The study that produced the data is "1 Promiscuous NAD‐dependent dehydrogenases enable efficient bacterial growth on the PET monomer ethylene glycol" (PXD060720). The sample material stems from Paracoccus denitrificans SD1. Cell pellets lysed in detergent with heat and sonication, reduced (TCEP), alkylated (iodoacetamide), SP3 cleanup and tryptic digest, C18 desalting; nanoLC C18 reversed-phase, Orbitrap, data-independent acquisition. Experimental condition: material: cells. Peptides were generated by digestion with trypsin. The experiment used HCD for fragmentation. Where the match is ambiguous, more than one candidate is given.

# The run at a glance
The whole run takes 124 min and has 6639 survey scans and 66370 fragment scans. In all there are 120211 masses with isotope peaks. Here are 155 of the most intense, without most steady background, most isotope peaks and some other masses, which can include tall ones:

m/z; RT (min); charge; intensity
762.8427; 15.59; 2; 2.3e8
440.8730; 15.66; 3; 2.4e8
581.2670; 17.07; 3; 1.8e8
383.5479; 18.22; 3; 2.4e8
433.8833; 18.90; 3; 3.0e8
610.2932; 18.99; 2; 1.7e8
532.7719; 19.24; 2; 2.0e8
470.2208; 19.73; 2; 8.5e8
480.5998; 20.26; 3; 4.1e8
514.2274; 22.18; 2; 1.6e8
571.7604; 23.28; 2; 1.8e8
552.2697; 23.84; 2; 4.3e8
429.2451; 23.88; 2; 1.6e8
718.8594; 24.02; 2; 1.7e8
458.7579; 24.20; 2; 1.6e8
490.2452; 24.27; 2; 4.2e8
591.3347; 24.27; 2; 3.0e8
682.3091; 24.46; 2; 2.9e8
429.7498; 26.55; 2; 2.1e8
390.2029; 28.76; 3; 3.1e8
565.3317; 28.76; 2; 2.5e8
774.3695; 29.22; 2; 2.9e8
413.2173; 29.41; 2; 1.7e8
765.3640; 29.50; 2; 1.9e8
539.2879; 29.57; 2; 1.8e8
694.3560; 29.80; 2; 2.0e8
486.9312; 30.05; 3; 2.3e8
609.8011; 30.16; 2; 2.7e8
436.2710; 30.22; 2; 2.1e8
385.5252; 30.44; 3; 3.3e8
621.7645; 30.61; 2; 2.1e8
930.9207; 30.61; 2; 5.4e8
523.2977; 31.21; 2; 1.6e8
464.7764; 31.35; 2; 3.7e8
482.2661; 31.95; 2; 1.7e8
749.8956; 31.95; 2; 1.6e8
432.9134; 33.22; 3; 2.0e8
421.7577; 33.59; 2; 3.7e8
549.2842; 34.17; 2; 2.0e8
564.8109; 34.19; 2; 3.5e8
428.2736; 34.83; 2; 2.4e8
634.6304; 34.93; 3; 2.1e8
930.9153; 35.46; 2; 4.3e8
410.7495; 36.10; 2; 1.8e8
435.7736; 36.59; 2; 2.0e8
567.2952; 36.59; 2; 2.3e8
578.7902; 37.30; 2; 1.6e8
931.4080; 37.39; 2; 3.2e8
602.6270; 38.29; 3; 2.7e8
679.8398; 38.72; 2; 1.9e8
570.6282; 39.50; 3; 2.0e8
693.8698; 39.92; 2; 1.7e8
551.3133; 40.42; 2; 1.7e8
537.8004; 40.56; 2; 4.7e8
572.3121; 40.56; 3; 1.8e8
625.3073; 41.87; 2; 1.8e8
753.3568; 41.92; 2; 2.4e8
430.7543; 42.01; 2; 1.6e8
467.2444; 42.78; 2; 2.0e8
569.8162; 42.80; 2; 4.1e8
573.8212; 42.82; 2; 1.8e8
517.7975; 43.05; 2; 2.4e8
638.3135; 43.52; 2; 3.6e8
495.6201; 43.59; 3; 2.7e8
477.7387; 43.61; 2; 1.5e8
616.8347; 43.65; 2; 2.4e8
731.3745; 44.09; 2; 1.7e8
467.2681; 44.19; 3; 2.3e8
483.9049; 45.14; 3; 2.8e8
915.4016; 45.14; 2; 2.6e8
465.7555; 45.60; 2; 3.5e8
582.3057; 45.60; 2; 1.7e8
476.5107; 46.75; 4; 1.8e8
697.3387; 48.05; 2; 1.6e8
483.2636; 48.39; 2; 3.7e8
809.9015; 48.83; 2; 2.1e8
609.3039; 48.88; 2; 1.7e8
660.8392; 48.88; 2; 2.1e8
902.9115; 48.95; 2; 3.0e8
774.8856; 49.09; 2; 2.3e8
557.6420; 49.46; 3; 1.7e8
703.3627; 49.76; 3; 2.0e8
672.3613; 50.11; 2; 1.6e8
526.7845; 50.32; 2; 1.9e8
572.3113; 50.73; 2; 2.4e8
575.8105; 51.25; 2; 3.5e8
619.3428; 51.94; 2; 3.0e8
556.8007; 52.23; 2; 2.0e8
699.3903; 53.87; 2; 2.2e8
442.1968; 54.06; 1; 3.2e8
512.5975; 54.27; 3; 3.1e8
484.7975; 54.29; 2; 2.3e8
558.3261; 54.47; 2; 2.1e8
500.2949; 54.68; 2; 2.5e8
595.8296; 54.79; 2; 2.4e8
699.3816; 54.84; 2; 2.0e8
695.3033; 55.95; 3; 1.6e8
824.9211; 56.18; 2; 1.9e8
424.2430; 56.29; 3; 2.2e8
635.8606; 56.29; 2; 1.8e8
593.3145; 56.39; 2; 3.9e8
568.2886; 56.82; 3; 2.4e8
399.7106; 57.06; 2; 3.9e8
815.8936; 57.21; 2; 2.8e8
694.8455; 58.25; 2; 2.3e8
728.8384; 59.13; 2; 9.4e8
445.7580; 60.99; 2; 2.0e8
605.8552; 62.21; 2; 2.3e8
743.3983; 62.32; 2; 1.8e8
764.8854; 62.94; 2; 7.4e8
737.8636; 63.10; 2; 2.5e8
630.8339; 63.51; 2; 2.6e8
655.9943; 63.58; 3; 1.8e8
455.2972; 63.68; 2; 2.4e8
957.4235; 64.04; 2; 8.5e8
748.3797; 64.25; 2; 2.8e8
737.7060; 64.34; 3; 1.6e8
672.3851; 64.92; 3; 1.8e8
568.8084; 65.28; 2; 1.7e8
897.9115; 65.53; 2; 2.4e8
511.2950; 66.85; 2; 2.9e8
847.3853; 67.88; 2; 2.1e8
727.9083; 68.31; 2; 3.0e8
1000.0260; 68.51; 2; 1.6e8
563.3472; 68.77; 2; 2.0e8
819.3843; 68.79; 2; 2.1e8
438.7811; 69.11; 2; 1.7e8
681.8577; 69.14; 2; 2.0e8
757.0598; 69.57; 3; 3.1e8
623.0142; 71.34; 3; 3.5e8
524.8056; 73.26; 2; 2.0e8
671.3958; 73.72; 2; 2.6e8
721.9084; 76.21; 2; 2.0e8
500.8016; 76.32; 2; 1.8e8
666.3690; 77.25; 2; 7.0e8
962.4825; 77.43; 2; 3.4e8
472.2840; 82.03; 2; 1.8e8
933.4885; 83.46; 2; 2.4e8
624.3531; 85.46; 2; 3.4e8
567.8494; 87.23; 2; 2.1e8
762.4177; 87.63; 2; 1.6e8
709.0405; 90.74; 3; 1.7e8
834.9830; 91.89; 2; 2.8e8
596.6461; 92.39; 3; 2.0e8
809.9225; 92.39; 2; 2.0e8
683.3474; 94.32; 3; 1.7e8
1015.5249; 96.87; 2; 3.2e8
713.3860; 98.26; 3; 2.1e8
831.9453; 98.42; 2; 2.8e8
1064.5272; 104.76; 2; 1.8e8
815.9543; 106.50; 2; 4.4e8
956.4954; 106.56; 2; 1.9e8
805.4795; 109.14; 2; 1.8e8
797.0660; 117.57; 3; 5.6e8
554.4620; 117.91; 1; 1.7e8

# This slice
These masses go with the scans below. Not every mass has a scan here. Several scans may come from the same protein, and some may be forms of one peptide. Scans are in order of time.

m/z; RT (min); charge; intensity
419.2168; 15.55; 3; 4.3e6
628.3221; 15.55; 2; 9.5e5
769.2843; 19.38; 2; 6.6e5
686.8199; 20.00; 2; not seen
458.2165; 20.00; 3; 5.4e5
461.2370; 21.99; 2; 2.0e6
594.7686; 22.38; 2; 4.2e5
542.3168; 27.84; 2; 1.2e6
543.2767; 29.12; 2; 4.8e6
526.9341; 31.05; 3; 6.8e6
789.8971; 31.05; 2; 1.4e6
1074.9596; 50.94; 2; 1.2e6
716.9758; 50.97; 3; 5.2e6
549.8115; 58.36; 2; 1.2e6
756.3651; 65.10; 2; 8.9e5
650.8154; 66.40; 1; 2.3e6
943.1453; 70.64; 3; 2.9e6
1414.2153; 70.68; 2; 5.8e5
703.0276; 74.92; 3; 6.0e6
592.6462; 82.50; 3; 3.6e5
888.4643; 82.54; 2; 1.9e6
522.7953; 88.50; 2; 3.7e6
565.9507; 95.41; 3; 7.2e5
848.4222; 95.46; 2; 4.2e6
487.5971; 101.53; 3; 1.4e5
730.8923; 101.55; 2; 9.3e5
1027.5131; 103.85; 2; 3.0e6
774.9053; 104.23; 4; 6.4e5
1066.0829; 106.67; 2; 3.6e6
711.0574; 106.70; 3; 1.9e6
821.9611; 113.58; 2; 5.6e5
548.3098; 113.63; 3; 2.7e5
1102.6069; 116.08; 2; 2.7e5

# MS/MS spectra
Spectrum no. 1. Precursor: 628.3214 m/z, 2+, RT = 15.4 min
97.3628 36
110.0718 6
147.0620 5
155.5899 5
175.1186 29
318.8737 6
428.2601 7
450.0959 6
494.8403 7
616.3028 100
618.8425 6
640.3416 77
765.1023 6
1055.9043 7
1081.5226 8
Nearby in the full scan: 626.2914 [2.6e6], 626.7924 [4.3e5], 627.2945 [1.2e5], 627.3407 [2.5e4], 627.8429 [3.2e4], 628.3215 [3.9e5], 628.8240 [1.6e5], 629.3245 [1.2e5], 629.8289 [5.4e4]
Peptide call: GLTRPDPAGTDR (90%)
From: Cell division protein FtsX (Pden_2016, A1B3L4)
Assignments: 175.12 = y1 +R | 616.30 = y6 | 428.26 = b4 | 640.34 = b6 +PD | 1081.52 = b11

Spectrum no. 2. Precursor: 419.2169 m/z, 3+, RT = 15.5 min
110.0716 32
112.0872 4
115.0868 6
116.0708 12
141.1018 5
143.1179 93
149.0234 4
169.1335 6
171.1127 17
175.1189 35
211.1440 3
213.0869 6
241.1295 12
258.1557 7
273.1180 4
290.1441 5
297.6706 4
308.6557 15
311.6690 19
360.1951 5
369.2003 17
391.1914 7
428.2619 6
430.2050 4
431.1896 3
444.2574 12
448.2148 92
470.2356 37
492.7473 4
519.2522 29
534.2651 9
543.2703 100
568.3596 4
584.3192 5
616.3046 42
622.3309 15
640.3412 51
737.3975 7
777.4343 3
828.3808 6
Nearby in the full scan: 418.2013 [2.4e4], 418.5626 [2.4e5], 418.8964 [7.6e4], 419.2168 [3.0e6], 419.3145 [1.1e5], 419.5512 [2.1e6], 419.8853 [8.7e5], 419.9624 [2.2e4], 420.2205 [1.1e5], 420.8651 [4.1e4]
The same neutral mass as scan 1, at another charge and at about the same time. The peaks in common include scan 1's b4, b6, y1 and y6.
Peptide call: GLTRPDPAGTDR (99%)
From: Cell division protein FtsX (Pden_2016, A1B3L4)
Assignments: 175.12 = y1 +R | 290.14 = y2 +D | 391.19 = y3 +T | 448.21 = y4 +G | 519.25 = y5 +A | 616.30 = y6 +P | 308.66 = y6²⁺ | 828.38 = y8 +PD | 492.75 = y9²⁺ +R | 543.27 = y10²⁺ +T | 171.11 = b2 +GL | 428.26 = b4 +TR | 640.34 = b6 +PD | 737.40 = b7 +P | 369.20 = b7²⁺ | 273.12 = y2-NH3 | 430.21 = y4-H2O | 431.19 = y4-NH3 | 534.27 = y10-H2O²⁺ | 622.33 = b6-H2O | 311.67 = b6-H2O²⁺ | 360.20 = b7-H2O²⁺ | 143.12 = a2 | 213.09 = int(PD) | 258.16 = int(TR) | 470.24 = int(TRPD) | 112.09 = immonium R-NH3

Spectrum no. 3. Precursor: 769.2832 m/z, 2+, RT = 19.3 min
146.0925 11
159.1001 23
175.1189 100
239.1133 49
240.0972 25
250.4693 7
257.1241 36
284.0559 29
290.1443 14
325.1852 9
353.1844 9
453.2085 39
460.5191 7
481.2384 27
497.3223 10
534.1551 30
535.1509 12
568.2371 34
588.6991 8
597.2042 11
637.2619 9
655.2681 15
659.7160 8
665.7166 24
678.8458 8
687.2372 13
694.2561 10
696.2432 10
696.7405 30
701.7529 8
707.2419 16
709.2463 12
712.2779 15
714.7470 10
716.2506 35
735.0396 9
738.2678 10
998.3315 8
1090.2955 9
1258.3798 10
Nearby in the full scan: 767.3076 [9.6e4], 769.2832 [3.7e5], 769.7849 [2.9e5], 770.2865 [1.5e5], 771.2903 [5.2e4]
Peptide call: none found

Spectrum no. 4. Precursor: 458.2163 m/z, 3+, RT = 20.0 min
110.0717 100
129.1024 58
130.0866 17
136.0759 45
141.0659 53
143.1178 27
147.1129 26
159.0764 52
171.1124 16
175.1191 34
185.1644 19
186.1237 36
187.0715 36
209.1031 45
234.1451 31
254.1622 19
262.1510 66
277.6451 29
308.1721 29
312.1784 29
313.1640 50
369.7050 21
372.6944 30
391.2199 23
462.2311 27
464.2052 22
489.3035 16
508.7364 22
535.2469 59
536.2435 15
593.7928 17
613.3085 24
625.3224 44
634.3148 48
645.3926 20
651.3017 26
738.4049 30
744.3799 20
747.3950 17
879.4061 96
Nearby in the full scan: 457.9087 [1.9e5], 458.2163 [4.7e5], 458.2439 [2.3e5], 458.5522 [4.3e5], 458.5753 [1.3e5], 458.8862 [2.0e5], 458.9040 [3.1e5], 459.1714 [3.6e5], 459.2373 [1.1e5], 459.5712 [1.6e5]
Peptide call: ADVAHPCSQMVSK (90%)
From: ABC polyamine transporter, periplasmic substrate-binding protein (Pden_4502, A1BAM2)
Assignments: 147.11 = y1 +K | 234.15 = y2 +S | 879.41 = y8 | 508.74 = y9²⁺ +H | 593.79 = y11²⁺ +VA | 651.30 = y12²⁺ +D | 187.07 = b2 +AD | 129.10 = y1-H2O | 130.09 = y1-NH3 | 535.25 = y10-H2O²⁺ | 159.08 = a2 | 308.17 = int(VAH) | 110.07 = immonium H
Probably co-isolated: RPHYAIVASDSR [z=3] - 175.12 = y1 | 254.16 = b2 | 262.15 = y2 | 391.22 = b3 | 625.32 = b5 | 634.31 = y6 | 738.40 = b6 | 747.40 = y7

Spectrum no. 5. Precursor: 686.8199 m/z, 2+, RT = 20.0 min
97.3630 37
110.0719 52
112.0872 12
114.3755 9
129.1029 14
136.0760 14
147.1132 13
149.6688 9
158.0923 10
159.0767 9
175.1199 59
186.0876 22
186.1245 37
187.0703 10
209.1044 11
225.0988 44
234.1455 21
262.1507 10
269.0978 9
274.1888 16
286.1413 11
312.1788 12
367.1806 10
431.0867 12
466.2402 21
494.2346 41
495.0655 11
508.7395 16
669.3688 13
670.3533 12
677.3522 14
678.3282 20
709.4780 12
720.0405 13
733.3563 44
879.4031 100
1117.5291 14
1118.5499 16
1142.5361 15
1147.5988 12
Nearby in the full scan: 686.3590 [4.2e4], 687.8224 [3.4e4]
Same neutral mass as scan 4, at another charge and at about the same time. Shared peaks include that scan's b2, y1, y2, y8 and y9²⁺.
Peptide call: ADVAHPCSQMVSK (90%)
From: ABC polyamine transporter, periplasmic substrate-binding protein (Pden_4502, A1BAM2)
Assignments: 147.11 = y1 +K | 234.15 = y2 +S | 879.40 = y8 | 508.74 = y9²⁺ +H | 187.07 = b2 +AD | 286.14 = b3 +V | 494.23 = b5 +AH | 129.10 = y1-H2O | 159.08 = a2 | 466.24 = a5 | 110.07 = immonium H

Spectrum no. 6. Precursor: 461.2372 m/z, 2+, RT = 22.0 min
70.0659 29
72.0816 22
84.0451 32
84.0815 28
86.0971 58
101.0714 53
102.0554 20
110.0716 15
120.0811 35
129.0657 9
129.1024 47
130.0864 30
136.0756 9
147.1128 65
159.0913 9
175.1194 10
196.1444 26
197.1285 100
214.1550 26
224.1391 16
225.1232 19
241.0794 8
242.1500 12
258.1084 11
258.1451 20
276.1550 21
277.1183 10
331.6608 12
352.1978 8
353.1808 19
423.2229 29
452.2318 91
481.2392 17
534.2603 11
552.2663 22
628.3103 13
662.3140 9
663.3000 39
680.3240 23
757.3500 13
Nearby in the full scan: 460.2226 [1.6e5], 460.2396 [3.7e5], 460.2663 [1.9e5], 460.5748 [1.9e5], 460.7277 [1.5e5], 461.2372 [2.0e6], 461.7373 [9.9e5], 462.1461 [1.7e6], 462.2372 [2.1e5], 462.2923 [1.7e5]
Peptide call: QLQEFEK (99%)
From: ABC polyamine transporter, periplasmic substrate-binding protein (Pden_4502, A1BAM2)
Assignments: 147.11 = y1 +K | 276.16 = y2 +E | 423.22 = y3 +F | 552.27 = y4 +E | 680.32 = y5 +Q | 242.15 = b2 +QL | 129.10 = y1-H2O | 130.09 = y1-NH3 | 258.15 = y2-H2O | 534.26 = y4-H2O | 662.31 = y5-H2O | 663.30 = y5-NH3 | 331.66 = y5-H2O²⁺ | 224.14 = b2-H2O | 225.12 = b2-NH3 | 352.20 = b3-H2O | 353.18 = b3-NH3 | 481.24 = b4-H2O | 628.31 = b5-H2O | 757.35 = b6-H2O | 101.07 = a1 | 214.16 = a2 | 452.23 = precursor-H2O²⁺ | 258.11 = int(QE) | 277.12 = int(EF) | 84.05 = immonium E-H2O | 84.08 = immonium K-NH3 | 86.10 = immonium L/I | 102.06 = immonium E | 120.08 = immonium F

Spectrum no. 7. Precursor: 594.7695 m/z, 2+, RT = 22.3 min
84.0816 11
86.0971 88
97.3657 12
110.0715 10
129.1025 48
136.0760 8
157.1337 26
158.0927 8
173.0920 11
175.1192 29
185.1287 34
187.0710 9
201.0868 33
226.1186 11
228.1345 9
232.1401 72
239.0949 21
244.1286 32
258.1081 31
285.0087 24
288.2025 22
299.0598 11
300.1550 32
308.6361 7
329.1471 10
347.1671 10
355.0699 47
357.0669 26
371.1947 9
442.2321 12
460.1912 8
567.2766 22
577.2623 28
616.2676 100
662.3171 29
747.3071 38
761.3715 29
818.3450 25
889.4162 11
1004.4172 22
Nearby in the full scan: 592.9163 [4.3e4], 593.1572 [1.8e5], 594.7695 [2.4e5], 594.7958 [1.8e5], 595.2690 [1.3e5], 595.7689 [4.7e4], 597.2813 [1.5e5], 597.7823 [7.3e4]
Peptide call: LADAAMPGDN(deam)GR (99%)
From: DUF1285 domain-containing protein (Pden_3900, A1B8X2)
Assignments: 175.12 = y1 +R | 232.14 = y2 +G | 347.17 = y3 +N(deam) | 616.27 = y6 +PGD | 308.64 = y6²⁺ | 747.31 = y7 +M | 818.35 = y8 +A | 1004.42 = y10 +DA | 185.13 = b2 +LA | 300.16 = b3 +D | 371.19 = b4 +A | 442.23 = b5 +A | 158.09 = y1-NH3 | 157.13 = a2 | 187.07 = int(AD) | 258.11 = int(ADA) | 329.15 = int(ADAA) | 86.10 = immonium L/I

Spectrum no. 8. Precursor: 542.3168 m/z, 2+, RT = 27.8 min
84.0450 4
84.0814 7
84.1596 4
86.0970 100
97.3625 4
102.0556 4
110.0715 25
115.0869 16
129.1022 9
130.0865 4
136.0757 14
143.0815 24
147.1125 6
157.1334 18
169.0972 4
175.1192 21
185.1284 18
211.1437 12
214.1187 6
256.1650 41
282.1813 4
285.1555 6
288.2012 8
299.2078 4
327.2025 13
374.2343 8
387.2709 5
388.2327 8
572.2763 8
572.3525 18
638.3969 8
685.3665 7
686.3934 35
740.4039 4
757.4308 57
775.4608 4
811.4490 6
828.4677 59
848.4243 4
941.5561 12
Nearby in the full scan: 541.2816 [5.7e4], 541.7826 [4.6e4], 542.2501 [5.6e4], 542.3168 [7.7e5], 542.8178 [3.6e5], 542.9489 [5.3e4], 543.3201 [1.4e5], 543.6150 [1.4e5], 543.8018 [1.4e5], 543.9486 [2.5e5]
Peptide call: AALAANGQVIR (99%)
From: Cell division protein FtsX (Pden_2016, A1B3L4)
Assignments: 175.12 = y1 +R | 288.20 = y2 +I | 387.27 = y3 +V | 572.35 = y5 +GQ | 686.39 = y6 +N | 757.43 = y7 +A | 828.47 = y8 +A | 941.56 = y9 +L | 143.08 = b2 +AA | 256.17 = b3 +L | 327.20 = b4 +A | 740.40 = y7-NH3 | 811.45 = y8-NH3 | 115.09 = a2 | 299.21 = a4 | 157.13 = int(AL-CO) | 185.13 = int(AL) | 285.16 = int(GQV) | 84.05 = immonium Q-NH3 | 86.10 = immonium L/I

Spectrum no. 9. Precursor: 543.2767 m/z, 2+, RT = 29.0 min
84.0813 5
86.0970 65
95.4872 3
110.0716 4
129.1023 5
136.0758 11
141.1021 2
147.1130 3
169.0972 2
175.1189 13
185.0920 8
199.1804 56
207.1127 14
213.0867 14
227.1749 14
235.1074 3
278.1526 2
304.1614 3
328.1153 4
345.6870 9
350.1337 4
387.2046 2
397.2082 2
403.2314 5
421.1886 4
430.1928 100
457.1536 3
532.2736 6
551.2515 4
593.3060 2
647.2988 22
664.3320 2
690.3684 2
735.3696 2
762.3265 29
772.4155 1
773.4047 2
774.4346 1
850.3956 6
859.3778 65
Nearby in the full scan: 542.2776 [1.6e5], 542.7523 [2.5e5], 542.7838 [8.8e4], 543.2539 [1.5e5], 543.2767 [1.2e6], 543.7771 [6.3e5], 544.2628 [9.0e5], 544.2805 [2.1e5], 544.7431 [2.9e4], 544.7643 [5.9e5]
Peptide call: LLPDDEVER (99%)
From: Cell division protein FtsX (Pden_2016, A1B3L4)
Assignments: 175.12 = y1 +R | 304.16 = y2 +E | 403.23 = y3 +V | 532.27 = y4 +E | 647.30 = y5 +D | 762.33 = y6 +D | 859.38 = y7 +P | 430.19 = y7²⁺ | 227.17 = b2 +LL | 421.19 = y7-H2O²⁺ | 199.18 = a2 | 185.09 = int(PD-CO) | 213.09 = int(PD) | 328.12 = int(PDD) | 457.15 = int(PDDE) | 86.10 = immonium L/I
Probably co-isolated: AYDAISGEMK [z=2] - 147.11 = y1 | 235.11 = b2 | 278.15 = y2 | 350.13 = b3 | 551.25 = y5 | 664.33 = y6 | 735.37 = y7 | 850.40 = y8

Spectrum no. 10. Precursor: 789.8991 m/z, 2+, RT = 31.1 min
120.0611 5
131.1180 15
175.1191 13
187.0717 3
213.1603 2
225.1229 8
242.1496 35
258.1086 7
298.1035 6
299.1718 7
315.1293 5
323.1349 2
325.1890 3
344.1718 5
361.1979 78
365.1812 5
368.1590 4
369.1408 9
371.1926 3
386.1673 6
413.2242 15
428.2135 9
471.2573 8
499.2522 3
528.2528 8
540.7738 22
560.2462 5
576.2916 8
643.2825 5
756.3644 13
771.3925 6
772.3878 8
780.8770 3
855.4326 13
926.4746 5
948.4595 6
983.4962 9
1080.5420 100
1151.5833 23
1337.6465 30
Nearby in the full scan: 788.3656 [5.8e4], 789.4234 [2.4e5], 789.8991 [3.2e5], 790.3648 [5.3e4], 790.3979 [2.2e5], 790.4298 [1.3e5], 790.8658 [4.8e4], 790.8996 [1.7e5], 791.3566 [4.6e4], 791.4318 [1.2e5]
Peptide call: LQGEAPGAVLDDHTR (99%)
From: Cell division protein FtsX (Pden_2016, A1B3L4)
Assignments: 175.12 = y1 +R | 413.22 = y3 +HT | 528.25 = y4 +D | 643.28 = y5 +D | 756.36 = y6 +L | 855.43 = y7 +V | 926.47 = y8 +A | 983.50 = y9 +G | 1080.54 = y10 +P | 540.77 = y10²⁺ | 1151.58 = y11 +A | 576.29 = y11²⁺ | 1337.65 = y13 +GE | 242.15 = b2 +LQ | 299.17 = b3 +G | 428.21 = b4 +E | 499.25 = b5 +A | 225.12 = b2-NH3 | 471.26 = a5 | 187.07 = int(GE) | 213.16 = int(VL) | 258.11 = int(GEA) | 315.13 = int(QGE) | 325.19 = int(PGAV) | 386.17 = int(QGEA)

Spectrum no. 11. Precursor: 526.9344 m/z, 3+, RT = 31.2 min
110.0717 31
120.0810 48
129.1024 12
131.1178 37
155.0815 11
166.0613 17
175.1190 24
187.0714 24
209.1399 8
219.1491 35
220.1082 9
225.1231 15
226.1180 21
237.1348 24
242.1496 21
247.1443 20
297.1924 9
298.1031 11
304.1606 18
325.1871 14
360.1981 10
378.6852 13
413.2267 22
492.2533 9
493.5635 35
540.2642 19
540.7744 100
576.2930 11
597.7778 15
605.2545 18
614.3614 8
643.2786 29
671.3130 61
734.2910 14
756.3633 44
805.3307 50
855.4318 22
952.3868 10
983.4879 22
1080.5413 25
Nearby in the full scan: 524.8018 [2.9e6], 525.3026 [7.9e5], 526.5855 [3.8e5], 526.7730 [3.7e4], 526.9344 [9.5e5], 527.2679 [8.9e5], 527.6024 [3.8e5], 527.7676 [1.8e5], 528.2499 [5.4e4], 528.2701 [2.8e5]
Same neutral mass as scan 10, in a different charge state and at about the same time. The peaks in common include scan 10's y3, y5, y6, y7, y9, y10, y10²⁺ and y11²⁺.
Peptide call: LQGEAPGAVLDDHTR (99%)
From: Cell division protein FtsX (Pden_2016, A1B3L4)
Assignments: 175.12 = y1 +R | 413.23 = y3 +HT | 643.28 = y5 +DD | 756.36 = y6 +L | 378.69 = y6²⁺ | 855.43 = y7 +V | 983.49 = y9 +GA | 492.25 = y9²⁺ | 1080.54 = y10 +P | 540.77 = y10²⁺ | 576.29 = y11²⁺ +A | 242.15 = b2 +LQ | 225.12 = b2-NH3 | 155.08 = int(PG) | 187.07 = int(GE) | 226.12 = int(APG) | 325.19 = int(PGAV) | 110.07 = immonium H

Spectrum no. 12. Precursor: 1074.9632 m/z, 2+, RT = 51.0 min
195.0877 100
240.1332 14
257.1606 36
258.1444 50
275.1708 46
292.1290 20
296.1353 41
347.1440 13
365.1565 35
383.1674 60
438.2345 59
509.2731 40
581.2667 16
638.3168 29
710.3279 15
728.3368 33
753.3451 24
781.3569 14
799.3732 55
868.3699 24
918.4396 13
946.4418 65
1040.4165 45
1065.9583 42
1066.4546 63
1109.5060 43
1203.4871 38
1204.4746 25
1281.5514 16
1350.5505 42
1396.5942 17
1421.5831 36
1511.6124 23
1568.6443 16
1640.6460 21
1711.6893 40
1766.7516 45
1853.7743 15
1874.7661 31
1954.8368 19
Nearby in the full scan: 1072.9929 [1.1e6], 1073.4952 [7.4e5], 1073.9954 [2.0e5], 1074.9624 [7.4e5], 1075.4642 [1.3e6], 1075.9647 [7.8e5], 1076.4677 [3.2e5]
Peptide call: HGTSPTFAFYGDDDEAYQK (98%)
From: ABC polyamine transporter, periplasmic substrate-binding protein (Pden_4502, A1BAM2)
Assignments: 275.17 = y2 +QK | 438.23 = y3 +Y | 509.27 = y4 +A | 638.32 = y5 +E | 753.35 = y6 +D | 868.37 = y7 +D | 1040.42 = y9 +GD | 1203.49 = y10 +Y | 1350.55 = y11 +F | 1421.58 = y12 +A | 1568.64 = y13 +F | 1766.75 = y15 +PT | 1853.77 = y16 +S | 1954.84 = y17 +T | 195.09 = b2 +HG | 296.14 = b3 +T | 383.17 = b4 +S | 581.27 = b6 +PT | 728.34 = b7 +F | 799.37 = b8 +A | 946.44 = b9 +F | 1109.51 = b10 +Y | 1281.55 = b12 +GD | 1396.59 = b13 +D | 1511.61 = b14 +D | 1640.65 = b15 +E | 1711.69 = b16 +A | 1874.77 = b17 +Y | 257.16 = y2-H2O | 258.14 = y2-NH3 | 365.16 = b4-H2O | 710.33 = b7-H2O | 781.36 = b8-H2O | 1065.96 = precursor-H2O²⁺ | 1066.45 = precursor-NH3²⁺ | 292.13 = int(YQ)

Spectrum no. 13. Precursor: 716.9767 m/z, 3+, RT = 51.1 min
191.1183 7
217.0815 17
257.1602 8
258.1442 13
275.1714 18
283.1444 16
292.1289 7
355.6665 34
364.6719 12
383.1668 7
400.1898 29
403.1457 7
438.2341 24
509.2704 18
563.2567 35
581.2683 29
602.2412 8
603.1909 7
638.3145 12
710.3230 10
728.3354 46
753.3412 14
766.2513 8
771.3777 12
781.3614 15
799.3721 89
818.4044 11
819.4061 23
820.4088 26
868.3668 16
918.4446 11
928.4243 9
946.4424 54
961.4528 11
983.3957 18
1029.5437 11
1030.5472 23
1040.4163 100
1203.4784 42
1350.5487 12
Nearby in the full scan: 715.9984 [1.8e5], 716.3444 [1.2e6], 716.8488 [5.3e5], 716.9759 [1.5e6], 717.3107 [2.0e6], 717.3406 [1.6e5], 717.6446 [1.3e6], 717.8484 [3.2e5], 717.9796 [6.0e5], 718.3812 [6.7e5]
The same neutral mass as scan 12, at another charge and at about the same time. Recurring here: scan 12's y3, y4, y5, y6, y7, y9, y10 and y11.
Peptide call: HGTSPTFAFYGDDDEAYQK (99%)
From: ABC polyamine transporter, periplasmic substrate-binding protein (Pden_4502, A1BAM2)
Assignments: 275.17 = y2 +QK | 438.23 = y3 +Y | 509.27 = y4 +A | 638.31 = y5 +E | 753.34 = y6 +D | 868.37 = y7 +D | 983.40 = y8 +D | 1040.42 = y9 +G | 1203.48 = y10 +Y | 602.24 = y10²⁺ | 1350.55 = y11 +F | 383.17 = b4 | 581.27 = b6 +PT | 728.34 = b7 +F | 364.67 = b7²⁺ | 799.37 = b8 +A | 400.19 = b8²⁺ | 946.44 = b9 +F | 257.16 = y2-H2O | 258.14 = y2-NH3 | 563.26 = b6-H2O | 710.32 = b7-H2O | 355.67 = b7-H2O²⁺ | 781.36 = b8-H2O | 928.42 = b9-H2O | 771.38 = a8 | 918.44 = a9 | 292.13 = int(YQ)

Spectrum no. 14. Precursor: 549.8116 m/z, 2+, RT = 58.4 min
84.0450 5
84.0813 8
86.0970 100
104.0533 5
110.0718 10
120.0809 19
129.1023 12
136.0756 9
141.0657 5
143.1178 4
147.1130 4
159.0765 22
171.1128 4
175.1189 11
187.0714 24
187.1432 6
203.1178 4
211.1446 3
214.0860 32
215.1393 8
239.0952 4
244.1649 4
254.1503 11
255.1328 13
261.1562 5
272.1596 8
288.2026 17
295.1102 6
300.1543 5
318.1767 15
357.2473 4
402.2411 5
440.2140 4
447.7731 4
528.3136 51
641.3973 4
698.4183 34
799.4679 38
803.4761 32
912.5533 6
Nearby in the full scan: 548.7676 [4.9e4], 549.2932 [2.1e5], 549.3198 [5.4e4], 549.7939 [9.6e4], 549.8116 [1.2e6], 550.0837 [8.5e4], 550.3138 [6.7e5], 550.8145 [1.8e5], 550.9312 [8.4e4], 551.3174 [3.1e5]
Peptide call: ADITPILMPK (50%); or another sequence or form (50%)
From: Alpha/beta hydrolase fold protein (Pden_4983, A1BBZ9), if the peptide is right
Assignments: 147.11 = y1 +K | 244.16 = y2 +P | 698.42 = y6 | 799.47 = y7 +T | 912.55 = y8 +I | 187.07 = b2 +AD | 300.15 = b3 +I | 129.10 = y1-H2O | 447.77 = y8-H2O²⁺ | 159.08 = a2 | 272.16 = a3 | 187.14 = int(IT-CO) | 211.14 = int(PI) | 215.14 = int(IT) | 84.08 = immonium K-NH3 | 86.10 = immonium L/I | 104.05 = immonium M

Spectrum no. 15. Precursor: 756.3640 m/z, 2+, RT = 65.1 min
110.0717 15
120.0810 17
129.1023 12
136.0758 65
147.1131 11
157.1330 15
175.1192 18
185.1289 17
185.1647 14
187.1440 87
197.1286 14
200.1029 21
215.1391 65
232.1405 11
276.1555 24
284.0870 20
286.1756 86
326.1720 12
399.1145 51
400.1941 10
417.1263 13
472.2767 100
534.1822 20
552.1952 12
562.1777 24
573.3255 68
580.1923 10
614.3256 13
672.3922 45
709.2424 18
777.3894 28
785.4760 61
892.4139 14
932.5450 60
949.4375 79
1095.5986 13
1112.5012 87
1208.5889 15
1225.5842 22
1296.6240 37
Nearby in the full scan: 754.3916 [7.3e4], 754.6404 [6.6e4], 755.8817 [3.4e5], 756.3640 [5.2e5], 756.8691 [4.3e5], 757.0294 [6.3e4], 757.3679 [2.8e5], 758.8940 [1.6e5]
Peptide call: EGDDYFLVTPVEK (99%)
From: DUF1285 domain-containing protein (Pden_3900, A1B8X2)
Assignments: 147.11 = y1 +K | 276.16 = y2 +E | 472.28 = y4 +PV | 573.33 = y5 +T | 672.39 = y6 +V | 785.48 = y7 +L | 932.55 = y8 +F | 1095.60 = y9 +Y | 417.13 = b4 | 580.19 = b5 +Y | 129.10 = y1-H2O | 284.09 = b3-H2O | 399.11 = b4-H2O | 562.18 = b5-H2O | 709.24 = b6-H2O | 552.20 = a5 | 197.13 = int(PV) | 326.17 = int(PVE) | 120.08 = immonium F | 136.08 = immonium Y

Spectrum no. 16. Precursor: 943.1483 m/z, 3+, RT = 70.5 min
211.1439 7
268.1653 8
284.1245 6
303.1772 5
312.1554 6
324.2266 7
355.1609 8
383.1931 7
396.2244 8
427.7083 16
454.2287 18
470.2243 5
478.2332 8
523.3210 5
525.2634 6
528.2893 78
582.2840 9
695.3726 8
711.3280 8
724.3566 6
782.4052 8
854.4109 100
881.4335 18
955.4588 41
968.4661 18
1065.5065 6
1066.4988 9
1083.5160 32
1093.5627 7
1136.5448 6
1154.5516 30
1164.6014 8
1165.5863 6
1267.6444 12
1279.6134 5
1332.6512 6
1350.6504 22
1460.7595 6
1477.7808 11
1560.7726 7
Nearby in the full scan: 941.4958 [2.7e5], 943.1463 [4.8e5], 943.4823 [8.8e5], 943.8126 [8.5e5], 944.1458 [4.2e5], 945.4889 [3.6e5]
Peptide call: GEPAVQEGLSPVDAPILAQTPNDPQQR (99%)
From: ABC polyamine transporter, periplasmic substrate-binding protein (Pden_4502, A1BAM2)
Assignments: 303.18 = y2 +QR | 528.29 = y4 +PQ | 854.41 = y7 +PND | 427.71 = y7²⁺ | 955.46 = y8 +T | 478.23 = y8²⁺ | 1083.52 = y9 +Q | 1154.55 = y10 +A | 1267.64 = y11 +L | 1477.78 = y13 +PI | 284.12 = b3 +GEP | 355.16 = b4 +A | 454.23 = b5 +V | 582.28 = b6 +Q | 711.33 = b7 +E | 881.43 = b9 +GL | 968.47 = b10 +S | 1279.61 = b13 +PVD | 1350.65 = b14 +A | 1066.50 = y9-NH3 | 1136.54 = y10-H2O | 1460.76 = y13-NH3 | 1332.65 = b14-H2O | 211.14 = int(PI) | 268.17 = int(PAV) | 312.16 = int(PVD) | 324.23 = int(PIL) | 383.19 = int(PVDA) | 396.22 = int(PAVQ) | 523.32 = int(PILAQ) | 525.26 = int(PAVQE)

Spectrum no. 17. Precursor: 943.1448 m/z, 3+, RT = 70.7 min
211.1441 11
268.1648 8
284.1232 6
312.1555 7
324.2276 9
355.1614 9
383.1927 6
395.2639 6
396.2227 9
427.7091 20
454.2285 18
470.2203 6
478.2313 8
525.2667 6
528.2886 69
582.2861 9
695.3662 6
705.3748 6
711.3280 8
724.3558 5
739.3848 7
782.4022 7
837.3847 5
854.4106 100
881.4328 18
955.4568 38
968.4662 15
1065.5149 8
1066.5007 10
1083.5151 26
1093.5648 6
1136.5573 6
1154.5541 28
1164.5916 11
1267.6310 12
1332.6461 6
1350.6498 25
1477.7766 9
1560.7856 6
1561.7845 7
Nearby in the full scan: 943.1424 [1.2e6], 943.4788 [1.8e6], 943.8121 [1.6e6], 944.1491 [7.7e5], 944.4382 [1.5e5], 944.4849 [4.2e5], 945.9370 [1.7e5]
Same precursor as scan 16 and at about the same time. Recurring here: that scan's y7, y7²⁺, y8, y8²⁺, y9, y10, y11 and y13.
Peptide call: GEPAVQEGLSPVDAPILAQTPNDPQQR (99%)
From: ABC polyamine transporter, periplasmic substrate-binding protein (Pden_4502, A1BAM2)
Assignments: 528.29 = y4 | 854.41 = y7 +PND | 427.71 = y7²⁺ | 955.46 = y8 +T | 478.23 = y8²⁺ | 1083.52 = y9 +Q | 1154.55 = y10 +A | 1267.63 = y11 +L | 1477.78 = y13 +PI | 739.38 = y13²⁺ | 284.12 = b3 +GEP | 355.16 = b4 +A | 454.23 = b5 +V | 582.29 = b6 +Q | 711.33 = b7 +E | 881.43 = b9 +GL | 968.47 = b10 +S | 1065.51 = b11 +P | 1164.59 = b12 +V | 1350.65 = b14 +DA | 1560.79 = b16 +PI | 837.38 = y7-NH3 | 1332.65 = b14-H2O | 211.14 = int(PI) | 268.16 = int(PAV) | 312.16 = int(PVD) | 324.23 = int(PIL) | 383.19 = int(PVDA) | 395.26 = int(APIL) | 396.22 = int(PAVQ) | 525.27 = int(PAVQE) | 1561.78 = b16 13C

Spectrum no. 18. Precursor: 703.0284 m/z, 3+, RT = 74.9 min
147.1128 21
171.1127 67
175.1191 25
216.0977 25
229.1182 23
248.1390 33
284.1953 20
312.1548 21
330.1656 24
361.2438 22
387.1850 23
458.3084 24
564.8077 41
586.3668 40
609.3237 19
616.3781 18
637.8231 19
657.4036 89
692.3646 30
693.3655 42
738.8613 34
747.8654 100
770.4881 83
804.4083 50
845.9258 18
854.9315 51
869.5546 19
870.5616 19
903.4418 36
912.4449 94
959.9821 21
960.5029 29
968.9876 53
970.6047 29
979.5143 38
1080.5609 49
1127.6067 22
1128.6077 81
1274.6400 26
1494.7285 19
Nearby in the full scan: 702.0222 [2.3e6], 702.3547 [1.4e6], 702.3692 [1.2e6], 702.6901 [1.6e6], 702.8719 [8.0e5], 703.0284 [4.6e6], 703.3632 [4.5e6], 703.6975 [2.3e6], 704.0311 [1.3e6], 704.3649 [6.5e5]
Peptide call: GLLDTIGYGHTSTVAMETIK (99%)
From: ABC polyamine transporter, periplasmic substrate-binding protein (Pden_4502, A1BAM2)
Assignments: 147.11 = y1 +K | 361.24 = y3 +TI | 692.36 = y6 +AME | 979.51 = y9 +STV | 1080.56 = y10 +T | 1274.64 = y12 +GH | 637.82 = y12²⁺ | 1494.73 = y14 +GY | 747.87 = y14²⁺ | 804.41 = y15²⁺ +I | 854.93 = y16²⁺ +T | 912.44 = y17²⁺ +D | 968.99 = y18²⁺ +L | 171.11 = b2 +GL | 284.20 = b3 +L | 738.86 = y14-H2O²⁺ | 845.93 = y16-H2O²⁺ | 903.44 = y17-H2O²⁺ | 959.98 = y18-H2O²⁺ | 229.12 = int(LD) | 312.15 = int(LDT-H2O) | 330.17 = int(LDT) | 387.19 = int(DTIG)
Probably co-isolated: TNDEAGDGTTTATVLAQAIVR [z=3] - 175.12 = y1 | 216.10 = b2 | 458.31 = y4 | 586.37 = y5 | 657.40 = y6 | 770.49 = y7 | 869.55 = y8 | 970.60 = y9

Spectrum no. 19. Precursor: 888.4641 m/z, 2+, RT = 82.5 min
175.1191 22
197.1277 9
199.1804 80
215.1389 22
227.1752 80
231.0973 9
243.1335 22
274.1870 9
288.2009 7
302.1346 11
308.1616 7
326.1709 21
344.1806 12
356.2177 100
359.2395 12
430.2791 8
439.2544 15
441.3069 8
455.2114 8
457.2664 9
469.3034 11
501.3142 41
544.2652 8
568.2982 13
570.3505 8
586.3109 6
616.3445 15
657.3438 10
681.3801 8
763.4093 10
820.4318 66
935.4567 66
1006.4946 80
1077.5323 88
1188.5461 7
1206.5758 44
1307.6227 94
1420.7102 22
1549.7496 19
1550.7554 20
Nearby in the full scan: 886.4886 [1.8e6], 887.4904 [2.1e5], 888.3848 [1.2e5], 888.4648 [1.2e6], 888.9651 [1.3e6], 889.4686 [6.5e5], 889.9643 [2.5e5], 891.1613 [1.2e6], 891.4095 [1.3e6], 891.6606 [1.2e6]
Peptide call: LIEITEAADGFDAAALR (99%)
From: Cell division protein FtsX (Pden_2016, A1B3L4)
Assignments: 175.12 = y1 +R | 288.20 = y2 +L | 359.24 = y3 +A | 430.28 = y4 +A | 501.31 = y5 +A | 616.34 = y6 +D | 763.41 = y7 +F | 820.43 = y8 +G | 935.46 = y9 +D | 1006.49 = y10 +A | 1077.53 = y11 +A | 1206.58 = y12 +E | 1307.62 = y13 +T | 1420.71 = y14 +I | 1549.75 = y15 +E | 227.18 = b2 +LI | 356.22 = b3 +E | 469.30 = b4 +I | 570.35 = b5 +T | 681.38 = b6-H2O | 199.18 = a2 | 441.31 = a4 | 197.13 = int(IT-H2O) | 215.14 = int(IT) | 231.10 = int(TE) | 243.13 = int(IE) | 302.13 = int(TEA) | 326.17 = int(EIT-H2O) | 344.18 = int(EIT) | 457.27 = int(IEIT) | 1550.76 = y15 13C

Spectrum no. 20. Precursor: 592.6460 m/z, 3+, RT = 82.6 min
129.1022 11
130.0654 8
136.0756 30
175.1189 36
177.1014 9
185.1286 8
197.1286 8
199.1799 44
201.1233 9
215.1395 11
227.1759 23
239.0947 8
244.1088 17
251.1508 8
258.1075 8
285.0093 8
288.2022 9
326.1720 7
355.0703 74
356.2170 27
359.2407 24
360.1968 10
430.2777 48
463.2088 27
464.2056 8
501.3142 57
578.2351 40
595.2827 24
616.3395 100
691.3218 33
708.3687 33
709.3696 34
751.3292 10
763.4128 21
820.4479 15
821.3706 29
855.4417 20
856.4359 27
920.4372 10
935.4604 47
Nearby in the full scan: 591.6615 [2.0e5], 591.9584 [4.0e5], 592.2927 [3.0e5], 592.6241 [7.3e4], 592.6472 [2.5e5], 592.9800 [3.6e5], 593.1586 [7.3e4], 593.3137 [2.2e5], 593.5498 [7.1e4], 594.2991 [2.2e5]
Same neutral mass as scan 19, at another charge and at about the same time. The peaks in common include that scan's y1, y2, y3, y4, y5, y6, y7 and y9.
Peptide call: LIEITEAADGFDAAALR (99%)
From: Cell division protein FtsX (Pden_2016, A1B3L4)
Assignments: 175.12 = y1 +R | 288.20 = y2 +L | 359.24 = y3 +A | 430.28 = y4 +A | 501.31 = y5 +A | 616.34 = y6 +D | 763.41 = y7 +F | 935.46 = y9 +DG | 227.18 = b2 +LI | 356.22 = b3 +E | 595.28 = y12-NH3²⁺ | 199.18 = a2 | 185.13 = int(AL) | 197.13 = int(IT-H2O) | 215.14 = int(IT) | 258.11 = int(AAD)

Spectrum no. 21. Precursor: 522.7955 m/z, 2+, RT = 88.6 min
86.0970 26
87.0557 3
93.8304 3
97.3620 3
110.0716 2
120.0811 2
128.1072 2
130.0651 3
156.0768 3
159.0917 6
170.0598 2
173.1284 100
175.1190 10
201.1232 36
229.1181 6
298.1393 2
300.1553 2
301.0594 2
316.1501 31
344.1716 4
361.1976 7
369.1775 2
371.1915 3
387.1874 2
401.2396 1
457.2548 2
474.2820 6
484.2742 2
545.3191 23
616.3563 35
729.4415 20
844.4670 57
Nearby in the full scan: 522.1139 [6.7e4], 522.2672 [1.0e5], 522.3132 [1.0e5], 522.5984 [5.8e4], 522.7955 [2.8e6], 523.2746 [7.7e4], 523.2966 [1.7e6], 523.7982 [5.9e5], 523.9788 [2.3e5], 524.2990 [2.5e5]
Peptide call: SLDLAALWR (99%)
From: Cell division protein FtsX (Pden_2016, A1B3L4)
Assignments: 175.12 = y1 +R | 361.20 = y2 +W | 474.28 = y3 +L | 545.32 = y4 +A | 616.36 = y5 +A | 729.44 = y6 +L | 844.47 = y7 +D | 201.12 = b2 +SL | 316.15 = b3 +D | 344.17 = y2-NH3 | 457.25 = y3-NH3 | 298.14 = b3-H2O | 173.13 = a2 | 229.12 = int(LD) | 300.16 = int(DLA) | 371.19 = int(DLAA) | 86.10 = immonium L/I | 159.09 = immonium W

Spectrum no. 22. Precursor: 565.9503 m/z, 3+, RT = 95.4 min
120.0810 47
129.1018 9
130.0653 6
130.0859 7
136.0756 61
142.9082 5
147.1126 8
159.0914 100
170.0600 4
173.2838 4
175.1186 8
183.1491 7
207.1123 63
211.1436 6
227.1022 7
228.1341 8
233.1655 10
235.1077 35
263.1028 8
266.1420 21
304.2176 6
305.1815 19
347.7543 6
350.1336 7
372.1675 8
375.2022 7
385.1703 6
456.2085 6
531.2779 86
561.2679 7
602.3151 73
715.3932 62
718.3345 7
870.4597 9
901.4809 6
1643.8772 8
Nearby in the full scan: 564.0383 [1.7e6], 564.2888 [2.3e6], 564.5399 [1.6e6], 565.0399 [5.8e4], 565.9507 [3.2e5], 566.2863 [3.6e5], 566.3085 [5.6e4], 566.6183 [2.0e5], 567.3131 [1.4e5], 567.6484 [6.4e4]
Peptide call: AYDFINAWLAPESAK (99%)
From: ABC polyamine transporter, periplasmic substrate-binding protein (Pden_4502, A1BAM2)
Assignments: 147.11 = y1 +K | 305.18 = y3 +SA | 531.28 = y5 +PE | 266.14 = y5²⁺ | 602.32 = y6 +A | 715.39 = y7 +L | 901.48 = y8 +W | 235.11 = b2 +AY | 350.13 = b3 +D | 129.10 = y1-H2O | 130.09 = y1-NH3 | 207.11 = a2 | 227.10 = int(PE) | 228.13 = int(IN) | 263.10 = int(DF) | 372.17 = int(NAW) | 375.20 = int(FIN) | 385.17 = int(APES) | 120.08 = immonium F | 136.08 = immonium Y | 159.09 = immonium W

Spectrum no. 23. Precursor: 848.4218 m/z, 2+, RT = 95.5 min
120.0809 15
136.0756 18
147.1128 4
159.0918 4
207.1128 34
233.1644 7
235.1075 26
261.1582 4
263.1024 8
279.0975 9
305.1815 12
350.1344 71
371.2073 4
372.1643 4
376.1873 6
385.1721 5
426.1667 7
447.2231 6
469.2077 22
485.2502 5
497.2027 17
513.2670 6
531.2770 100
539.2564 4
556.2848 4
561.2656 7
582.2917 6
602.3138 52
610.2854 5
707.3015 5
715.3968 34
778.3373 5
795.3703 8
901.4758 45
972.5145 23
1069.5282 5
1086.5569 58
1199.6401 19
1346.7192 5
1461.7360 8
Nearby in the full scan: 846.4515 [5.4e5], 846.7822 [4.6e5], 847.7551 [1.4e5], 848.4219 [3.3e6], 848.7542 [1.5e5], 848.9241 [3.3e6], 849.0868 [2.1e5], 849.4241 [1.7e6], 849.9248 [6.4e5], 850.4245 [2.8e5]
The same neutral mass as scan 22, at another charge and at about the same time. The peaks in common include that scan's b2, b3, y1, y3, y5, y6, y7 and y8.
Peptide call: AYDFINAWLAPESAK (99%)
From: ABC polyamine transporter, periplasmic substrate-binding protein (Pden_4502, A1BAM2)
Assignments: 147.11 = y1 +K | 305.18 = y3 +SA | 531.28 = y5 +PE | 602.31 = y6 +A | 715.40 = y7 +L | 901.48 = y8 +W | 972.51 = y9 +A | 1086.56 = y10 +N | 1199.64 = y11 +I | 1346.72 = y12 +F | 1461.74 = y13 +D | 235.11 = b2 +AY | 350.13 = b3 +D | 497.20 = b4 +F | 610.29 = b5 +I | 795.37 = b7 +NA | 513.27 = y5-H2O | 1069.53 = y10-NH3 | 707.30 = b6-NH3 | 778.34 = b7-NH3 | 207.11 = a2 | 469.21 = a4 | 582.29 = a5 | 233.16 = int(FI-CO) | 261.16 = int(FI) | 263.10 = int(DF) | 279.10 = int(YD) | 371.21 = int(AWL) | 372.16 = int(NAW) | 376.19 = int(DFI) | 385.17 = int(APES) | 426.17 = int(YDF) | 485.25 = int(INAW) | 120.08 = immonium F | 136.08 = immonium Y | 159.09 = immonium W

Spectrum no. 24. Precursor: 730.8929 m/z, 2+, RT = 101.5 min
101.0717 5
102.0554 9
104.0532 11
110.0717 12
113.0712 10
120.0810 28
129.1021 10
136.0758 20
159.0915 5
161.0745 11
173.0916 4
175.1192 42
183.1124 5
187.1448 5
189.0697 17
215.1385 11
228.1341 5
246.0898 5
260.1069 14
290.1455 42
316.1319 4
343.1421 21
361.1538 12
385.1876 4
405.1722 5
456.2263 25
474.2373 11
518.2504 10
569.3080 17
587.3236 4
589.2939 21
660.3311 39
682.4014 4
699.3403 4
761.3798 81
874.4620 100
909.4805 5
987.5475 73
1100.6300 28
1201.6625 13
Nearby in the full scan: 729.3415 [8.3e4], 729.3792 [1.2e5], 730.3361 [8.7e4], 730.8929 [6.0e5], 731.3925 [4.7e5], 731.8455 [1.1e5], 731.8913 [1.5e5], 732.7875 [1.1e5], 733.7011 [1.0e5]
Peptide call: GMATLLLTAALDDR (99%)
From: Thymidine kinase (tdk, A1B2U7)
Assignments: 175.12 = y1 +R | 290.15 = y2 +D | 405.17 = y3 +D | 589.29 = y5 +AL | 660.33 = y6 +A | 761.38 = y7 +T | 874.46 = y8 +L | 987.55 = y9 +L | 1100.63 = y10 +L | 189.07 = b2 +GM | 260.11 = b3 +A | 361.15 = b4 +T | 474.24 = b5 +L | 587.32 = b6 +L | 343.14 = b4-H2O | 456.23 = b5-H2O | 569.31 = b6-H2O | 682.40 = b7-H2O | 161.07 = a2 | 173.09 = int(AT) | 187.14 = int(TL-CO) | 215.14 = int(TL) | 104.05 = immonium M

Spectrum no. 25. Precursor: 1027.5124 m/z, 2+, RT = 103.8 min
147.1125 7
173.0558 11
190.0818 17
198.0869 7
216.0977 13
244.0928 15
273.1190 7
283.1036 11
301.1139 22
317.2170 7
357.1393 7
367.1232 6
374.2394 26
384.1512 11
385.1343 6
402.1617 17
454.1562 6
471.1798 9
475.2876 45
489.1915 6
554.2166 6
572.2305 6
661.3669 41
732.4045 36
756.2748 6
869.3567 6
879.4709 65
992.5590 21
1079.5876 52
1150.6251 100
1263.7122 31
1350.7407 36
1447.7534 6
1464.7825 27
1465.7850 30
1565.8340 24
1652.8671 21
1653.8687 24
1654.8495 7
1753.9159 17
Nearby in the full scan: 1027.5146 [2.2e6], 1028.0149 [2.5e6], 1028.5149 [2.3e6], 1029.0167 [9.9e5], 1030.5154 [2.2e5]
Peptide call: unidentified

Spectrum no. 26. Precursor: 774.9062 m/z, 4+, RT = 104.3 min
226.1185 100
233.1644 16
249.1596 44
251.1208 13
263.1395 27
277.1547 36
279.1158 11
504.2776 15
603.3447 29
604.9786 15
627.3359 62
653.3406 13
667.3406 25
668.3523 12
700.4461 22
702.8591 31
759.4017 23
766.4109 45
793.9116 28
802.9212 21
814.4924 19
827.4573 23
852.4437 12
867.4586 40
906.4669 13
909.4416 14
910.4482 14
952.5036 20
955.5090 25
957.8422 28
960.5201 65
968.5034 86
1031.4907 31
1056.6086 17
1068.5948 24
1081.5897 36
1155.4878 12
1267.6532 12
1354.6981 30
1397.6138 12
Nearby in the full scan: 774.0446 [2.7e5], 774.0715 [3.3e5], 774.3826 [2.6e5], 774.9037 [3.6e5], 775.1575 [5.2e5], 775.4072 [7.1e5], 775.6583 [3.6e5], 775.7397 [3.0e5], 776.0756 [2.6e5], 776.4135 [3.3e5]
Peptide call: no reliable match

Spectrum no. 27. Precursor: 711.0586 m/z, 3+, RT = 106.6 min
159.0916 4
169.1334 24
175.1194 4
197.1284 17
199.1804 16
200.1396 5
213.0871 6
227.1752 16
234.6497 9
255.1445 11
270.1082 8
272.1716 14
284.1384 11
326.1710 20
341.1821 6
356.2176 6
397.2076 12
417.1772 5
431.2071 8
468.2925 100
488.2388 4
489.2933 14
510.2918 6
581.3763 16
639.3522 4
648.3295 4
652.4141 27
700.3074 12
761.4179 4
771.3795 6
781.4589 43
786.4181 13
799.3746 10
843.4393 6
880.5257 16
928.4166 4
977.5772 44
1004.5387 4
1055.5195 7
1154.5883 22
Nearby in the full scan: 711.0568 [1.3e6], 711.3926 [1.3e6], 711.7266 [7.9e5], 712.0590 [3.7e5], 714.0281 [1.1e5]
Peptide call: LLEPWFGPDVPVEALPVPR (99%)
From: Cell division protein FtsX (Pden_2016, A1B3L4)
Assignments: 175.12 = y1 +R | 272.17 = y2 +P | 468.29 = y4 +PV | 234.65 = y4²⁺ | 581.38 = y5 +L | 652.41 = y6 +A | 781.46 = y7 +E | 880.53 = y8 +V | 977.58 = y9 +P | 489.29 = y9²⁺ | 227.18 = b2 +LL | 356.22 = b3 +E | 639.35 = b5 +PW | 786.42 = b6 +F | 843.44 = b7 +G | 1055.52 = b9 +PD | 1154.59 = b10 +V | 255.14 = y2-NH3 | 199.18 = a2 | 169.13 = int(VP-CO) | 197.13 = int(VP) | 213.09 = int(PD) | 270.11 = int(GPD) | 284.14 = int(PW) | 326.17 = int(PVE) | 397.21 = int(PVEA) | 417.18 = int(FGPD) | 431.21 = int(PWF) | 510.29 = int(PVEAL) | 700.31 = int(PWFGPD) | 159.09 = immonium W

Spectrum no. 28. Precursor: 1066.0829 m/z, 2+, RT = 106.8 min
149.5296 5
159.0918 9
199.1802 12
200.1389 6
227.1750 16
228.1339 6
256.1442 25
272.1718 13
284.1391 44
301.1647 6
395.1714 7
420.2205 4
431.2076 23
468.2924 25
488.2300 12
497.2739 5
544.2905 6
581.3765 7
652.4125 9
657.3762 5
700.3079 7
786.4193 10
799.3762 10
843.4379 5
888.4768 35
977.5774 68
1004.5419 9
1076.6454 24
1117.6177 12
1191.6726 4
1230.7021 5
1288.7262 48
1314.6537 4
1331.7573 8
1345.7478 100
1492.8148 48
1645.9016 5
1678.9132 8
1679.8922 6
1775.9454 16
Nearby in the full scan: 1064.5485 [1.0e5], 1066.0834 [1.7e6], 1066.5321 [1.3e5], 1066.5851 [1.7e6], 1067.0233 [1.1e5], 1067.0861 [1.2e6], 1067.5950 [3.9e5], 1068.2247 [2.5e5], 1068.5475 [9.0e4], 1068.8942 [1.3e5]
Same neutral mass as scan 27, at another charge and at about the same time. The peaks in common include that scan's b2, b6, b7, y2, y4, y5, y6 and y9.
Peptide call: LLEPWFGPDVPVEALPVPR (99%)
From: Cell division protein FtsX (Pden_2016, A1B3L4)
Assignments: 272.17 = y2 +PR | 468.29 = y4 +PV | 581.38 = y5 +L | 652.41 = y6 +A | 977.58 = y9 +PVE | 1076.65 = y10 +V | 1191.67 = y11 +D | 1288.73 = y12 +P | 1345.75 = y13 +G | 1492.81 = y14 +F | 1775.95 = y16 +PW | 888.48 = y16²⁺ | 227.18 = b2 +LL | 786.42 = b6 | 843.44 = b7 +G | 199.18 = a2 | 256.14 = int(PW-CO) | 284.14 = int(PW) | 431.21 = int(PWF) | 488.23 = int(PWFG) | 700.31 = int(PWFGPD) | 159.09 = immonium W

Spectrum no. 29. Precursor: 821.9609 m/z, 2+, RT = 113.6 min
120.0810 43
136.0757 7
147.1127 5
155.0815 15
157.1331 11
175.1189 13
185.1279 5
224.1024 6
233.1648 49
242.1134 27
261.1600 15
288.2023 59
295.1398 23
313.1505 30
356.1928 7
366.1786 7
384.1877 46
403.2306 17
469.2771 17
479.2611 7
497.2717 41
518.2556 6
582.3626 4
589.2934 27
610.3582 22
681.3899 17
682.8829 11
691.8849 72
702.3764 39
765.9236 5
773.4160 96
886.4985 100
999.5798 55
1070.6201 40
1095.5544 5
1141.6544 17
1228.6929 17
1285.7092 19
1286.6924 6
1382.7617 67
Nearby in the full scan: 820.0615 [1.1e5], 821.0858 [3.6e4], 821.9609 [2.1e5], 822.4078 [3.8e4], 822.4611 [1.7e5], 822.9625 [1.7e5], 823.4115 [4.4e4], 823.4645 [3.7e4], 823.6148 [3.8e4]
Peptide call: LFPGSAALLALADDLR (99%)
From: Thymidine kinase (tdk, A1B2U7)
Assignments: 175.12 = y1 +R | 288.20 = y2 +L | 403.23 = y3 +D | 518.26 = y4 +D | 589.29 = y5 +A | 702.38 = y6 +L | 773.42 = y7 +A | 886.50 = y8 +L | 999.58 = y9 +L | 1070.62 = y10 +A | 1141.65 = y11 +A | 1228.69 = y12 +S | 1285.71 = y13 +G | 1382.76 = y14 +P | 691.88 = y14²⁺ | 261.16 = b2 +LF | 682.88 = y14-H2O²⁺ | 233.16 = a2 | 155.08 = int(PG) | 157.13 = int(AL-CO) | 185.13 = int(AL) | 224.10 = int(PGS-H2O) | 242.11 = int(PGS) | 313.15 = int(PGSA) | 384.19 = int(PGSAA) | 497.27 = int(PGSAAL) | 120.08 = immonium F

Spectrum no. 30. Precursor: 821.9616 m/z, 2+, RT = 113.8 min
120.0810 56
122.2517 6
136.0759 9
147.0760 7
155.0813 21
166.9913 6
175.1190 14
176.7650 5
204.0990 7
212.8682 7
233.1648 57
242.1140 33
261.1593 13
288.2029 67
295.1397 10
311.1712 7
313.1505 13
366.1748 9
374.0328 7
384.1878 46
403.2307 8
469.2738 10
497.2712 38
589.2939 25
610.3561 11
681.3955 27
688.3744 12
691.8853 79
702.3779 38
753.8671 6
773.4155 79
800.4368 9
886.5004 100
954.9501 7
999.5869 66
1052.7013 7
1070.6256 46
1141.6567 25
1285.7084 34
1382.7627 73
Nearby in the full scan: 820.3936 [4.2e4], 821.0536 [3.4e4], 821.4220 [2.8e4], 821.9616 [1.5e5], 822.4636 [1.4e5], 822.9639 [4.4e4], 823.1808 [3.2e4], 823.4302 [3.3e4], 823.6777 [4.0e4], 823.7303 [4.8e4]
Same precursor as scan 29 and at about the same time. Recurring here: that scan's y7, y8, y9, y10, y11, y13, y14 and y14²⁺.
Peptide call: LFPGSAALLALADDLR (99%)
From: Thymidine kinase (tdk, A1B2U7)
Assignments: 175.12 = y1 +R | 288.20 = y2 +L | 403.23 = y3 +D | 589.29 = y5 +AD | 702.38 = y6 +L | 773.42 = y7 +A | 886.50 = y8 +L | 999.59 = y9 +L | 1070.63 = y10 +A | 1141.66 = y11 +A | 1285.71 = y13 +GS | 1382.76 = y14 +P | 691.89 = y14²⁺ | 261.16 = b2 +LF | 233.16 = a2 | 155.08 = int(PG) | 242.11 = int(PGS) | 313.15 = int(PGSA) | 384.19 = int(PGSAA) | 497.27 = int(PGSAAL) | 120.08 = immonium F

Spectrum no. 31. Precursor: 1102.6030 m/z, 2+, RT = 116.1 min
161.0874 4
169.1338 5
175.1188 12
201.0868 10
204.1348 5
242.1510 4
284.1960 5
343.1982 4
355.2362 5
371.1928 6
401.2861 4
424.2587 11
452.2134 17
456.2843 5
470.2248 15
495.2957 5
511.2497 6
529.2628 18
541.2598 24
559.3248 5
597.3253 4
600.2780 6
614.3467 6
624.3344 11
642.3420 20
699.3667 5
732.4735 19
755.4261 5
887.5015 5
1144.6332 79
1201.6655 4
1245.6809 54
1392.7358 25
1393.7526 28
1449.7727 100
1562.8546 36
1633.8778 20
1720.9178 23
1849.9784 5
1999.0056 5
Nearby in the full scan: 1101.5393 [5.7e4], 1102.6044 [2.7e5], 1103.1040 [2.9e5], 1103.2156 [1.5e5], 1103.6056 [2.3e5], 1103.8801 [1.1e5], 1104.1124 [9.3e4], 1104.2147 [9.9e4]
Peptide call: IGIAESALGFTPEADLFALIR (99%)
From: Thymidine kinase (tdk, A1B2U7)
Assignments: 175.12 = y1 +R | 401.29 = y3 +LI | 732.47 = y6 +LFA | 1144.63 = y10 | 1245.68 = y11 +T | 1392.74 = y12 +F | 1449.77 = y13 +G | 1562.85 = y14 +L | 1633.88 = y15 +A | 1720.92 = y16 +S | 1849.98 = y17 +E | 284.20 = b3 +IGI | 355.24 = b4 +A | 642.34 = b7 +ESA | 755.43 = b8 +L | 614.35 = y11-H2O²⁺ | 624.33 = b7-H2O | 201.09 = int(AE) | 242.15 = int(GIA) | 371.19 = int(GIAE)

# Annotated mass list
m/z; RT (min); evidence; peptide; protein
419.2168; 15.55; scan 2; GLTRPDPAGTDR; Cell division protein FtsX (A1B3L4)
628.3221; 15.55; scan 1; GLTRPDPAGTDR; Cell division protein FtsX (A1B3L4)
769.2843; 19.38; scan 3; unknown; -
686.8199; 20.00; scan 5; ADVAHPCSQMVSK; ABC polyamine transporter, periplasmic substrate-binding protein (A1BAM2)
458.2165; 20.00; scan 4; ADVAHPCSQMVSK; ABC polyamine transporter, periplasmic substrate-binding protein (A1BAM2)
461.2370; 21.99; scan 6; QLQEFEK; ABC polyamine transporter, periplasmic substrate-binding protein (A1BAM2)
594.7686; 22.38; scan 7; LADAAMPGDN(deam)GR; DUF1285 domain-containing protein (A1B8X2)
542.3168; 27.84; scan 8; AALAANGQVIR; Cell division protein FtsX (A1B3L4)
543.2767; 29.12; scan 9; LLPDDEVER; Cell division protein FtsX (A1B3L4)
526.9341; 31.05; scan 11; LQGEAPGAVLDDHTR; Cell division protein FtsX (A1B3L4)
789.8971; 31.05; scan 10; LQGEAPGAVLDDHTR; Cell division protein FtsX (A1B3L4)
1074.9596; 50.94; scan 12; HGTSPTFAFYGDDDEAYQK; ABC polyamine transporter, periplasmic substrate-binding protein (A1BAM2)
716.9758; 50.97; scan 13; HGTSPTFAFYGDDDEAYQK; ABC polyamine transporter, periplasmic substrate-binding protein (A1BAM2)
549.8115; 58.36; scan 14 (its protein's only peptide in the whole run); ADITPILMPK (only a guess); Alpha/beta hydrolase fold protein (A1BBZ9), if the peptide is right (rests on one peptide)
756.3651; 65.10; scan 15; EGDDYFLVTPVEK; DUF1285 domain-containing protein (A1B8X2)
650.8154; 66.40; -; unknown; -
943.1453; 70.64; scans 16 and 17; GEPAVQEGLSPVDAPILAQTPNDPQQR; ABC polyamine transporter, periplasmic substrate-binding protein (A1BAM2)
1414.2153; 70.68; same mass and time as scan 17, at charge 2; GEPAVQEGLSPVDAPILAQTPNDPQQR; ABC polyamine transporter, periplasmic substrate-binding protein (A1BAM2)
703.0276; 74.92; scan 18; GLLDTIGYGHTSTVAMETIK; ABC polyamine transporter, periplasmic substrate-binding protein (A1BAM2)
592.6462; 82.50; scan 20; LIEITEAADGFDAAALR; Cell division protein FtsX (A1B3L4)
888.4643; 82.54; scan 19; LIEITEAADGFDAAALR; Cell division protein FtsX (A1B3L4)
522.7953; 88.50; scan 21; SLDLAALWR; Cell division protein FtsX (A1B3L4)
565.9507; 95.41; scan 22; AYDFINAWLAPESAK; ABC polyamine transporter, periplasmic substrate-binding protein (A1BAM2)
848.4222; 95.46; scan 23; AYDFINAWLAPESAK; ABC polyamine transporter, periplasmic substrate-binding protein (A1BAM2)
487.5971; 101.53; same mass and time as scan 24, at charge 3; GMATLLLTAALDDR; tdk
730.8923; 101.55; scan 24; GMATLLLTAALDDR; tdk
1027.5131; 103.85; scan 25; unknown; -
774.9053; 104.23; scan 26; unknown; -
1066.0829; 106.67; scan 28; LLEPWFGPDVPVEALPVPR; Cell division protein FtsX (A1B3L4)
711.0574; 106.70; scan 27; LLEPWFGPDVPVEALPVPR; Cell division protein FtsX (A1B3L4)
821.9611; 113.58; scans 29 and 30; LFPGSAALLALADDLR; tdk
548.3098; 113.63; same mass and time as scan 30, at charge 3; LFPGSAALLALADDLR; tdk
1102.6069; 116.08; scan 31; IGIAESALGFTPEADLFALIR; tdk

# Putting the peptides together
- Scans 1, 2, 8, 9, 10, 11, 19, 20, 21, 27 and 28: 7 peptides of Cell division protein FtsX (Pden_2016, A1B3L4). These scans cover residues 8-28, 109-153, 156-170 and 207-217 of its 309 residues.
- Scans 4, 5, 6, 12, 13, 16, 17, 18, 22 and 23: 6 peptides of ABC polyamine transporter, periplasmic substrate-binding protein (Pden_4502, A1BAM2). These scans cover residues 59-77, 84-96, 285-346 and 349-355 of its 360 residues.
- Scans 7 and 15: 2 peptides of DUF1285 domain-containing protein (Pden_3900, A1B8X2). These scans cover residues 74-86 and 156-167 of its 181 residues.
- Scans 24, 29, 30 and 31: 3 peptides of Thymidine kinase (tdk, A1B2U7). These scans cover residues 30-43, 53-73 and 122-137 of its 192 residues.